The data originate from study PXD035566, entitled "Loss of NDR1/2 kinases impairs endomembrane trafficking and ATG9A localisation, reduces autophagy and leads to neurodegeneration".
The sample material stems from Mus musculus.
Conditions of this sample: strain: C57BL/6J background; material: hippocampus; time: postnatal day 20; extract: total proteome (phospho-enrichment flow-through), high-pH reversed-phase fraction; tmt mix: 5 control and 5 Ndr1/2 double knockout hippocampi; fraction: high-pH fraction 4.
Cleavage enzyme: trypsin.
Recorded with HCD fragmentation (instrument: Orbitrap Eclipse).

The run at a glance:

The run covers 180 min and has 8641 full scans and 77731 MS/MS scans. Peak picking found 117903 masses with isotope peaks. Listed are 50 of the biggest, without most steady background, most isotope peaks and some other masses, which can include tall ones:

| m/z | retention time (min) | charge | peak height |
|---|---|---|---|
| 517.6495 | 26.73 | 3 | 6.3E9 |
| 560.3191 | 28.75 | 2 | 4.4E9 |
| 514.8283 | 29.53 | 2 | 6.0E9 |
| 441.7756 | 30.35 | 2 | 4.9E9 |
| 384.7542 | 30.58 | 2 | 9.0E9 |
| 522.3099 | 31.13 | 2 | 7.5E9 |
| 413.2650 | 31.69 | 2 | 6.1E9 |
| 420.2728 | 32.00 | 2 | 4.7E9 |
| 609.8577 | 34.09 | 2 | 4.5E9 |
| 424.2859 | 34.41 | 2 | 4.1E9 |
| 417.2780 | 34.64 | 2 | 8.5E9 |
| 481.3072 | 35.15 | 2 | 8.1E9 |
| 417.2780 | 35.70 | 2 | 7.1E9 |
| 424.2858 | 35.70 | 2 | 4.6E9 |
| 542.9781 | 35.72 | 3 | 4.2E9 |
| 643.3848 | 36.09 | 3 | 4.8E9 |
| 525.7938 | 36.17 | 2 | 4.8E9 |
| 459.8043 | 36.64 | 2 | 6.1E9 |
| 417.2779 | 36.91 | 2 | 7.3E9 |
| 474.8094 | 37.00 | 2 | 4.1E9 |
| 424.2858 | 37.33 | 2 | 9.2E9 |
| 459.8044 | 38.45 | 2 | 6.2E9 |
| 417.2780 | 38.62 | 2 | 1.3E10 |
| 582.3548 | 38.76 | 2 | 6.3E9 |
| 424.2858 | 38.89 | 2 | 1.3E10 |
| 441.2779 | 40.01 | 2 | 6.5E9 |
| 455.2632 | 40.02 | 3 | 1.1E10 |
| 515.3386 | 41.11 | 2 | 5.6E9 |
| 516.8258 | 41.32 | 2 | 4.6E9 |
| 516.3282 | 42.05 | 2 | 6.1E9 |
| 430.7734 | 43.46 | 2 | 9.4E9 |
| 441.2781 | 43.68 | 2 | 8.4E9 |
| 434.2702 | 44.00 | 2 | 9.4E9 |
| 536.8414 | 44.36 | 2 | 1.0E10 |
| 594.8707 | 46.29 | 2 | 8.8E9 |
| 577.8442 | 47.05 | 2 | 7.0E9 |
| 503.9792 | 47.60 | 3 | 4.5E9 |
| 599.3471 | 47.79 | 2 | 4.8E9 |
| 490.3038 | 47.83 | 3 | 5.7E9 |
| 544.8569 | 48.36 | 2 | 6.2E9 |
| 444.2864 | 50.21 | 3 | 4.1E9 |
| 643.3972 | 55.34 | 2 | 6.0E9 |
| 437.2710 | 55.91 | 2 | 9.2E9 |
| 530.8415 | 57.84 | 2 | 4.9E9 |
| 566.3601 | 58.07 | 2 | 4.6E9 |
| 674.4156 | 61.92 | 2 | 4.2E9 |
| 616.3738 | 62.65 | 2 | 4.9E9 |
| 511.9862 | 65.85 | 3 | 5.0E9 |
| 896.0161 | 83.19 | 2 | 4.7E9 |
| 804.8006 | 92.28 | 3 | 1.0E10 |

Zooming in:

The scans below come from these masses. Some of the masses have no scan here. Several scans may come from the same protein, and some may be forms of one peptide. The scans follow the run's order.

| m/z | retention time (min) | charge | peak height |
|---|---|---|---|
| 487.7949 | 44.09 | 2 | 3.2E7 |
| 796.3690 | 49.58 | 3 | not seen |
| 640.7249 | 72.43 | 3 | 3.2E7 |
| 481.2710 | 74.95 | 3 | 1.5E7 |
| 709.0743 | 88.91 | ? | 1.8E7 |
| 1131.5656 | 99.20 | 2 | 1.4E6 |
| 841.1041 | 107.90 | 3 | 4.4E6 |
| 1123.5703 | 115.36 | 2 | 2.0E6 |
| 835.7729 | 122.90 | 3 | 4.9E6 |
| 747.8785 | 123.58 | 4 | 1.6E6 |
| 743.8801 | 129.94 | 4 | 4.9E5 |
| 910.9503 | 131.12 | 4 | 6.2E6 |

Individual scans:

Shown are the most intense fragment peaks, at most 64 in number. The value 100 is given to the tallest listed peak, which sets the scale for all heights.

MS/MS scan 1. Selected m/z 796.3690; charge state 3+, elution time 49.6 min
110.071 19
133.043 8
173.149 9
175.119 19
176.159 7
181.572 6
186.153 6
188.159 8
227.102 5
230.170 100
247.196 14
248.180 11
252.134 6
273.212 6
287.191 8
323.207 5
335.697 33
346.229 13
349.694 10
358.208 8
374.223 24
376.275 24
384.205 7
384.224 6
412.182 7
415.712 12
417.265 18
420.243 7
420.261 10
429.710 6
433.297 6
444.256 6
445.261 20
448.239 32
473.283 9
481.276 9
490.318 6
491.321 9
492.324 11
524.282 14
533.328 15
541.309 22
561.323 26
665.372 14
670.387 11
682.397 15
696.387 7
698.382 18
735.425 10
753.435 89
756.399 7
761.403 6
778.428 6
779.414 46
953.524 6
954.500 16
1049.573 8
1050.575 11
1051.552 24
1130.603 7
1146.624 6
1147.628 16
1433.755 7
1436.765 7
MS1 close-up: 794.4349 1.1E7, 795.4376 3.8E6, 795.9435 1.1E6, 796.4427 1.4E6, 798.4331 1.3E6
Interpreted peaks: 110.071: imm(H), 133.043: imm(C(cam)), 175.119: y1, 230.170: intact tag, 349.694: b3^2+, 420.243: a1, 429.710: b4^2+, 444.256: y4, 448.239: b1, 524.282: y5-NH3, 533.328: a2, 541.309: y5, 561.323: b2, 670.387: a3, 698.382: b3, 756.399: y7, 954.500: y9, 1051.552: y10
Hits:
1. [TMT6plex]-W[Dioxidation]LHC[Carbamidomethyl]M[Oxidation]TDDPPTTNPPTAR - very likely

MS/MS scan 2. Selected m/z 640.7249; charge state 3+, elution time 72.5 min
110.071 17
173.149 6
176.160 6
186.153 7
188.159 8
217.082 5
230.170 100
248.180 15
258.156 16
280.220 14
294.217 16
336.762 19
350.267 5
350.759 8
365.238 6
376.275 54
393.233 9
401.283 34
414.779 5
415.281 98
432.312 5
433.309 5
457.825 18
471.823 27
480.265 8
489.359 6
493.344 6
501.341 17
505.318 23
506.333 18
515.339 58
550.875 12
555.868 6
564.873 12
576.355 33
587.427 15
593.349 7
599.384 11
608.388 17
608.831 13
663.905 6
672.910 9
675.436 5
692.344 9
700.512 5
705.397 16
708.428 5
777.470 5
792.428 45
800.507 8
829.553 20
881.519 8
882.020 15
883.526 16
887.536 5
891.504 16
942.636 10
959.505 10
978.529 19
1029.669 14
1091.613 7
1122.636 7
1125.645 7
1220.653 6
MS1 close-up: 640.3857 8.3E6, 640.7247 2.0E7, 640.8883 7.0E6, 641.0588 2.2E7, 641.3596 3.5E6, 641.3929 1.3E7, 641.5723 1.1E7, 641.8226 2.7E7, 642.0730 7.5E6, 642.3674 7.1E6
Interpreted peaks: 217.082: int. SE, 230.170: intact tag, 294.217: b1^2+, 350.759: b2^2+, 376.275: y1, 415.281: b3^2+, 471.823: b4^2+, 505.318: y2, 506.333: b5-H2O^2+, 515.339: b5^2+, 555.868: b6-H2O^2+, 564.873: b6^2+, 576.355: y3, 587.427: b1, 599.384: b7-H2O^2+, 608.388: b7^2+, 663.905: b8-H2O^2+, 672.910: b8^2+, 700.512: b2, 705.397: y4, 708.428: b9^2+, 792.428: y5, 829.553: b3, 891.504: y6, 942.636: b4, 978.529: y7, 1029.669: b5, 1091.613: y8, 1220.653: y9
Hits:
1. [TMT6plex]-K[TMT6plex]IEISVSEAEK[TMT6plex] - near certain

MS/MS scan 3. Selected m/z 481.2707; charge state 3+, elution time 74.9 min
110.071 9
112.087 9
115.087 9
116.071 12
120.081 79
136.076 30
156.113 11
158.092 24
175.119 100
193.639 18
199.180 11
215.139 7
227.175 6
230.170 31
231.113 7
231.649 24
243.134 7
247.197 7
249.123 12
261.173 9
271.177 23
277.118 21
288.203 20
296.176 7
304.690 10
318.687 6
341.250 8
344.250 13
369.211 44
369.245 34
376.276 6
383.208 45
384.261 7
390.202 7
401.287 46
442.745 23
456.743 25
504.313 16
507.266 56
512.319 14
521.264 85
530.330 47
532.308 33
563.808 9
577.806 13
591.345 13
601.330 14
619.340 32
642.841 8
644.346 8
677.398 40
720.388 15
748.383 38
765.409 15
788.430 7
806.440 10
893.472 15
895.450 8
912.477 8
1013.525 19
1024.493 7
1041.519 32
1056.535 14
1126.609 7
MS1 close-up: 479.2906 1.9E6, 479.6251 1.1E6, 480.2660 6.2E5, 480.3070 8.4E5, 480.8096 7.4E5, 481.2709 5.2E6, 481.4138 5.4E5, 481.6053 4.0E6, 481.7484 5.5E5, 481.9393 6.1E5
Interpreted peaks: 112.087: imm(R-NH3), 120.081: imm(F), 136.076: imm(Y), 158.092: y1-NH3, 175.119: y1, 193.639: b1^2+, 199.180: int. LL-CO, 215.139: int. EL-CO, 227.175: int. LL, 230.170: intact tag, 243.134: int. EL, 249.123: int. EF-CO, 271.177: y2-NH3, 277.118: int. EF, 288.203: y2, 318.687: b3^2+, 383.208: b4^2+, 384.261: y3-NH3, 390.202: int. FEL, 401.287: y3, 456.743: b5^2+, 512.319: y4-H2O, 521.264: b6^2+, 530.330: y4, 532.308: b2-NH3, 577.806: b7^2+, 619.340: b3-NH3, 677.398: y5, 748.383: b4-NH3, 765.409: b4, 788.430: y6-H2O, 806.440: y6, 893.472: y7, 895.450: b5-NH3, 912.477: b5, 1013.525: a6, 1024.493: b6-NH3, 1041.519: b6, 1056.535: y8
Hits:
1. [TMT6plex]-RYSEFELLR - near certain

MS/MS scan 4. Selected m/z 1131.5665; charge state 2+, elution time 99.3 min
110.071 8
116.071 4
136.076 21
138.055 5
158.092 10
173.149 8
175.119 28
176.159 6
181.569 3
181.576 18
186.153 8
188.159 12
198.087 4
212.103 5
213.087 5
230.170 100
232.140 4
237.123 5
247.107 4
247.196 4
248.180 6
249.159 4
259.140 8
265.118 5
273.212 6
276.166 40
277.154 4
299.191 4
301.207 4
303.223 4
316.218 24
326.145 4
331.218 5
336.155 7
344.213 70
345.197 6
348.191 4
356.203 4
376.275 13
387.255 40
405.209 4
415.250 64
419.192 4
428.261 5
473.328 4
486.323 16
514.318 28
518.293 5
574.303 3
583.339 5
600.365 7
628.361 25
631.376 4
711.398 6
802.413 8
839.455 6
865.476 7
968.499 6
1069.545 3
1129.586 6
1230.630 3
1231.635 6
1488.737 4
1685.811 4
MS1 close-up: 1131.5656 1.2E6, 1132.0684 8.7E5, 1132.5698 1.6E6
Interpreted peaks: 136.076: imm(Y), 158.092: y1-NH3, 175.119: y1, 230.170: intact tag, 237.123: int. TY-CO, 247.107: int. TY-H2O, 249.159: int. YL-CO, 259.140: y2-NH3, 265.118: int. TY, 276.166: y2, 277.154: int. YL, 316.218: a1, 336.155: int. YTA, 344.213: b1, 348.191: int. AYL, 387.255: a2, 405.209: y3, 415.250: b2, 486.323: a3, 514.318: b3, 518.293: y4, 600.365: a4, 628.361: b4, 631.376: y5, 711.398: b5-CH4SO, 839.455: b6-CH4SO, 865.476: y7, 968.499: b7-CH4SO, 1069.545: b8-CH4SO, 1129.586: y9, 1230.630: y10
Hits:
1. [TMT6plex]-NAVNM[Oxidation]QETYTAYLIETR - near certain

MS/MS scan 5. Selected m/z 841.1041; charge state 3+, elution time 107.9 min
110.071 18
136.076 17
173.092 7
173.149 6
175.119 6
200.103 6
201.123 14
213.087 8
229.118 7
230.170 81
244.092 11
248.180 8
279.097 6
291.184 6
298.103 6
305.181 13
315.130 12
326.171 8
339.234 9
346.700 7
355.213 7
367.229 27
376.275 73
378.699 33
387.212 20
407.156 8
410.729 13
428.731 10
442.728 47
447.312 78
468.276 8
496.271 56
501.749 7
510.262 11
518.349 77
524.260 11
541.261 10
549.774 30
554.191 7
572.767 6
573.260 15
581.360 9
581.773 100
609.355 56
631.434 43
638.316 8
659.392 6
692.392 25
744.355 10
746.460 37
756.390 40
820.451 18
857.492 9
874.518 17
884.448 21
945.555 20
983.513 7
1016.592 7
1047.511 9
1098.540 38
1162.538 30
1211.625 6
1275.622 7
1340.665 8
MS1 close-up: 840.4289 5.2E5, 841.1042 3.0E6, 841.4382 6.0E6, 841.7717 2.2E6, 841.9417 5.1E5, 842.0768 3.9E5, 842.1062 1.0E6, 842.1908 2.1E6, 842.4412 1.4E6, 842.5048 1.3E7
Interpreted peaks: 110.071: imm(H), 136.076: imm(Y), 173.092: int. TA, 200.103: int. AQ, 201.123: int. DL-CO, 229.118: int. DL, 230.170: intact tag, 244.092: int. QD, 279.097: int. YD, 305.181: b3^2+, 315.130: int. AQD, 339.234: a1, 367.229: b1, 376.275: y1, 378.699: b4^2+, 407.156: int. QYD, 442.728: b5^2+, 447.312: y2, 468.276: a2, 496.271: b2, 518.349: y3, 524.260: b6^2+, 554.191: int. M[Oxidation]QYD, 572.767: b7-H2O^2+, 573.260: b7-NH3^2+, 581.360: a3, 581.773: b7^2+, 609.355: b3, 631.434: y4, 638.316: b8^2+, 692.392: b4-CH4SO, 744.355: b10-H2O^2+, 746.460: y5, 756.390: b4, 820.451: b5-CH4SO, 857.492: y6-NH3, 874.518: y6, 884.448: b5, 945.555: y7, 983.513: b6-CH4SO, 1016.592: y8, 1047.511: b6, 1098.540: b7-CH4SO, 1162.538: b7, 1211.625: b8-CH4SO, 1275.622: b8, 1340.665: b9-CH4SO
Hits:
1. [TMT6plex]-HELM[Oxidation]QYDLETAAQDLAAK[TMT6plex] - near certain

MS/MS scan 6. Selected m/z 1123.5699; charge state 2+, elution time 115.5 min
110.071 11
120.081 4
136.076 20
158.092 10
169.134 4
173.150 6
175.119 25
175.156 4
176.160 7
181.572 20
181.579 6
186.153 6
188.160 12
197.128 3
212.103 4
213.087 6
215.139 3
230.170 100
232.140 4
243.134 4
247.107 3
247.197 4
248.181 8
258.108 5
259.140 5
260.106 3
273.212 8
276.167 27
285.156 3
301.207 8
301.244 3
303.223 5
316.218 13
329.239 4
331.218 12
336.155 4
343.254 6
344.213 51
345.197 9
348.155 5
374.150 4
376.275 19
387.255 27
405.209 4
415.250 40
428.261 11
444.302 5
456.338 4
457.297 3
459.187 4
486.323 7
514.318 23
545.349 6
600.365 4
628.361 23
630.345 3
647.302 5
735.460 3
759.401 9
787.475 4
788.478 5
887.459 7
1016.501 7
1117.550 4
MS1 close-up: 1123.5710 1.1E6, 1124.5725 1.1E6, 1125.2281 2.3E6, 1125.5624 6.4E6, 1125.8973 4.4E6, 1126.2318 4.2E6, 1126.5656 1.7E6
Against scan 4, this peptide measures about 15.99 Da lighter. The peaks in common include scan 4's b1, b2, b3, b4, y1, y2 and y3.
Interpreted peaks: 136.076: imm(Y), 158.092: y1-NH3, 175.119: y1, 215.139: int. IE-CO, 230.170: intact tag, 243.134: int. IE, 258.108: int. QE, 259.140: y2-NH3, 260.106: int. MQ, 276.167: y2, 285.156: int. AVN, 316.218: a1, 336.155: int. YTA, 344.213: b1, 374.150: int. NMQ, 387.255: a2, 405.209: y3, 415.250: b2, 486.323: a3, 514.318: b3, 600.365: a4, 628.361: b4, 759.401: b5, 887.459: b6, 1016.501: b7, 1117.550: b8
Hits:
1. [TMT6plex]-NAVNMQETYTAYLIETR - near certain

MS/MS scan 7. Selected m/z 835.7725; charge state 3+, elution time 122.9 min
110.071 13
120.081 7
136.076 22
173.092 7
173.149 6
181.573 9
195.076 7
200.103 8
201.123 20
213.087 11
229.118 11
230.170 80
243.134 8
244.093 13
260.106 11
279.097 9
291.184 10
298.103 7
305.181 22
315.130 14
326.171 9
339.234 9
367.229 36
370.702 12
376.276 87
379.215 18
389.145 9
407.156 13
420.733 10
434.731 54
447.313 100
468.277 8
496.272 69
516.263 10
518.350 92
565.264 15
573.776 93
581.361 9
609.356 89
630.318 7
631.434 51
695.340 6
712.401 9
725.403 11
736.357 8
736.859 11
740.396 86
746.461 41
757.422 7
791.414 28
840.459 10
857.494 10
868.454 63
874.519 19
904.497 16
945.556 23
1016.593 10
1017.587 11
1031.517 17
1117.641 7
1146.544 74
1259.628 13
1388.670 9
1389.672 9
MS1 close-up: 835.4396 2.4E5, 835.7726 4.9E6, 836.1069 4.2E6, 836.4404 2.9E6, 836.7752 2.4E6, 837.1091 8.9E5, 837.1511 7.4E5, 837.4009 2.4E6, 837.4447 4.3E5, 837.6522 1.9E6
Against scan 5, this peptide measures about 15.99 Da lighter. Shared peaks include scan 5's y1, y2, y3, y4, y5, y6, y7 and y8. Shifted by that mass, divided by the ion's charge: that scan's b4 to 740.396, b4^2+ to 370.702, b5 to 868.454, b5^2+ to 434.731, b6 to 1031.517.
Interpreted peaks: 110.071: imm(H), 136.076: imm(Y), 173.092: int. TA, 200.103: int. AQ, 201.123: int. DL-CO, 229.118: int. DL, 230.170: intact tag, 243.134: int. EL, 244.093: int. QD, 260.106: int. MQ, 279.097: int. YD, 305.181: b3^2+, 315.130: int. AQD, 339.234: a1, 367.229: b1, 370.702: b4^2+, 376.276: y1, 407.156: int. QYD, 434.731: b5^2+, 447.313: y2, 468.277: a2, 496.272: b2, 516.263: b6^2+, 518.350: y3, 565.264: b7-NH3^2+, 573.776: b7^2+, 581.361: a3, 609.356: b3, 630.318: b8^2+, 631.434: y4, 712.401: a4, 736.357: b10-H2O^2+, 736.859: b10-H2O^2+ iso1, 740.396: b4, 746.461: y5, 840.459: a5, 857.494: y6-NH3, 868.454: b5, 874.519: y6, 945.556: y7, 1016.593: y8, 1031.517: b6, 1117.641: y9, 1146.544: b7, 1259.628: b8, 1388.670: b9, 1389.672: b9 iso1
Hits:
1. [TMT6plex]-HELMQYDLETAAQDLAAK[TMT6plex] - near certain

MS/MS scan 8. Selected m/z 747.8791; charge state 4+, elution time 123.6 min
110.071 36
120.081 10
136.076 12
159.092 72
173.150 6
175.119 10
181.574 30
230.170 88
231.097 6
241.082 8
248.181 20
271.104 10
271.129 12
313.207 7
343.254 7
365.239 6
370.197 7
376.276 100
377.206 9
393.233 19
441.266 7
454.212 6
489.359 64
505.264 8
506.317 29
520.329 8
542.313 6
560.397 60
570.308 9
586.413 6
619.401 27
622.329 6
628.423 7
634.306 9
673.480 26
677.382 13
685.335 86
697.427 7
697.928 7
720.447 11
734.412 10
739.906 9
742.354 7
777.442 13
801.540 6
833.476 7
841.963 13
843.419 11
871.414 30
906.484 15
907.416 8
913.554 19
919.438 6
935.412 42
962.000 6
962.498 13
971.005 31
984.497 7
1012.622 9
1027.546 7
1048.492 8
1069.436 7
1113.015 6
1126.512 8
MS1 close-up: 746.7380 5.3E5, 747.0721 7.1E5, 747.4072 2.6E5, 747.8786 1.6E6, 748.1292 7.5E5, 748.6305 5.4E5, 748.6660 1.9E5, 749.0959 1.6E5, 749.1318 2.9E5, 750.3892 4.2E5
Interpreted peaks: 110.071: imm(H), 159.092: imm(W), 230.170: intact tag, 376.276: y1, 377.206: b1, 393.233: int. HRV, 441.266: b2-CH4SO, 489.359: y2, 505.264: b2, 560.397: y3, 570.308: b3-CH4SO, 634.306: b3, 673.480: y4, 685.335: b4-CH4SO, 697.427: y10^2+, 697.928: y10^2+ iso1, 777.442: y11^2+, 801.540: y5, 841.963: y12^2+, 871.414: b5-CH4SO, 906.484: y13^2+, 907.416: a5, 935.412: b5, 962.000: y14-H2O^2+, 962.498: y14-NH3^2+, 971.005: y14^2+, 984.497: b6-CH4SO, 1027.546: y15^2+, 1048.492: b6
Hits:
1. [TMT6plex]-M[Oxidation]QEDWIEEEC[Carbamidomethyl]HRVEAQLALK[TMT6plex] - near certain

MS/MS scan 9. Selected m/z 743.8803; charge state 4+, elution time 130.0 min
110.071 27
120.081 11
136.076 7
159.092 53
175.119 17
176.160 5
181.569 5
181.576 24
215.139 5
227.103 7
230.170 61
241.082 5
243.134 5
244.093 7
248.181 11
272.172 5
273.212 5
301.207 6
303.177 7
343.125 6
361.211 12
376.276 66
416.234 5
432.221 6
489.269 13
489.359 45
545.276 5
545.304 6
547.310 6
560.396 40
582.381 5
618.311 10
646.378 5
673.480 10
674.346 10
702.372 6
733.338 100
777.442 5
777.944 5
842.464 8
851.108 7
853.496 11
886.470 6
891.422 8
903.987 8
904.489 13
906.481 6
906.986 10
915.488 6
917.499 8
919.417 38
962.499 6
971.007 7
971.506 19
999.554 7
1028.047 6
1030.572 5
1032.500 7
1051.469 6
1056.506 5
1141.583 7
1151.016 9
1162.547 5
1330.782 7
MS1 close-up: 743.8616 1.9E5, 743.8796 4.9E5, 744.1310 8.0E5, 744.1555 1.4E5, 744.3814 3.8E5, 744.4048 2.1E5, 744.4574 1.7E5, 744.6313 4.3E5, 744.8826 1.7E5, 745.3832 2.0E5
Against scan 8, this peptide measures about 16.00 Da lighter. The peaks in common include that scan's y1, y2, y3, y4, y11^2+, y13^2+ and y14^2+. Shifted by that mass: that scan's b1 to 361.211, b2 to 489.269, b3 to 618.311, b5 to 919.417, b6 to 1032.500.
Interpreted peaks: 110.071: imm(H), 159.092: imm(W), 215.139: int. IE-CO, 230.170: intact tag, 243.134: int. IE, 361.211: b1, 376.276: y1, 489.269: b2, 489.359: y2, 560.396: y3, 618.311: b3, 673.480: y4, 733.338: b4, 777.442: y11^2+, 777.944: y11^2+ iso1, 891.422: a5, 906.481: y13^2+, 906.986: y13^2+ iso1, 919.417: b5, 962.499: y14-NH3^2+, 971.007: y14^2+, 1032.500: b6
Hits:
1. [TMT6plex]-MQEDWIEEEC[Carbamidomethyl]HRVEAQLALK[TMT6plex] - near certain

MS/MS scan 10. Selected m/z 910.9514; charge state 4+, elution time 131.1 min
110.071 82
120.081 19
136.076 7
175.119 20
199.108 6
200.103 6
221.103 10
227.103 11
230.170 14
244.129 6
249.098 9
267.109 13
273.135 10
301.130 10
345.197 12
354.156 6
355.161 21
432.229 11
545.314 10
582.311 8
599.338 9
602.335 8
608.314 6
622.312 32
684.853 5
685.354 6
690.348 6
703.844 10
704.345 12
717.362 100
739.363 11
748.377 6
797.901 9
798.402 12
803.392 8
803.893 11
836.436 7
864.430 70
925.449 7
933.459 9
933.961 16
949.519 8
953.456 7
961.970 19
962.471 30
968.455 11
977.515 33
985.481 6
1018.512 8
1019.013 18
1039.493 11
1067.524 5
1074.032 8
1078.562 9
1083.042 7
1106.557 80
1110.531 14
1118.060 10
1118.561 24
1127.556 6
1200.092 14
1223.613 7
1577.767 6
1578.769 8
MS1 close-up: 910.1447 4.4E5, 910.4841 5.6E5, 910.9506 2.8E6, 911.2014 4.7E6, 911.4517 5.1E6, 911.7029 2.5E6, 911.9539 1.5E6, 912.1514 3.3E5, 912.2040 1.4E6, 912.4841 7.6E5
Interpreted peaks: 110.071: imm(H), 120.081: imm(F), 136.076: imm(Y), 175.119: y1, 199.108: int. PE-CO, 200.103: int. AQ, 227.103: int. PE, 230.170: intact tag, 249.098: int. EH-H2O, 267.109: int. EH, 273.135: int. HY-CO, 301.130: int. HY, 345.197: b1, 355.161: int. PEQ, 432.229: b2, 545.314: b3, 582.311: y6-NH3, 599.338: y6, 602.335: b4, 622.312: b9^2+, 684.853: y14^2+, 685.354: y14^2+ iso1, 703.844: b10^2+, 704.345: b10^2+ iso1, 717.362: b5, 739.363: b11^2+, 797.901: y16^2+, 798.402: y16^2+ iso1, 803.392: b12^2+, 803.893: b12^2+ iso1, 836.436: a6, 864.430: b6, 933.459: y19^2+, 933.961: y19^2+ iso1, 949.519: a7, 953.456: y20-NH3^2+, 961.970: y20^2+, 962.471: y20^2+ iso1, 968.455: y10-NH3, 977.515: b7, 985.481: y10, 1018.512: y21^2+, 1019.013: y21^2+ iso1, 1039.493: y11-NH3, 1074.032: y22-NH3^2+, 1078.562: a8, 1106.557: b8, 1110.531: y12-NH3, 1118.060: y23^2+, 1118.561: y23^2+ iso1, 1127.556: y12, 1223.613: y13-NH3, 1577.767: y16-NH3, 1578.769: y16-NH3 iso1
Hits:
1. [TMT6plex]-DSLGDFIEHYAQLGPSSPEQLAAGAEEGGGPRR - near certain

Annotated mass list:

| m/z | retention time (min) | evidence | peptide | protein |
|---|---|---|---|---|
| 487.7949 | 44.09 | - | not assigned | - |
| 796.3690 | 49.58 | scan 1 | [TMT6plex]-W[Dioxidation]LHC[Carbamidomethyl]M[Oxidation]TDDPPTTNPPTAR | Ndufa12 |
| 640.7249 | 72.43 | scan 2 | [TMT6plex]-K[TMT6plex]IEISVSEAEK[TMT6plex] | Snx4 |
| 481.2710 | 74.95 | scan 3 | [TMT6plex]-RYSEFELLR | Snx4 |
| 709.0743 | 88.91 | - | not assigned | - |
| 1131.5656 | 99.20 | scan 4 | [TMT6plex]-NAVNM[Oxidation]QETYTAYLIETR | Snx4 |
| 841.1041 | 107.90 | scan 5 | [TMT6plex]-HELM[Oxidation]QYDLETAAQDLAAK[TMT6plex] | Snx4 |
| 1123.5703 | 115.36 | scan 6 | [TMT6plex]-NAVNMQETYTAYLIETR | Snx4 |
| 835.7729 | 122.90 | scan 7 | [TMT6plex]-HELMQYDLETAAQDLAAK[TMT6plex] | Snx4 |
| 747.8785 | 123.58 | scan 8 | [TMT6plex]-M[Oxidation]QEDWIEEEC[Carbamidomethyl]HRVEAQLALK[TMT6plex] | Snph |
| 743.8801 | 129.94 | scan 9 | [TMT6plex]-MQEDWIEEEC[Carbamidomethyl]HRVEAQLALK[TMT6plex] | Snph |
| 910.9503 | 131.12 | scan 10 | [TMT6plex]-DSLGDFIEHYAQLGPSSPEQLAAGAEEGGGPRR | Purb |

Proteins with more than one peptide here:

- Scans 2, 3, 4, 5, 6 and 7: 4 peptides of Sorting nexin-4 (Snx4, Q91YJ2). These scans cover residues 57-67, 72-88, 106-114 and 321-338 of its 450 residues.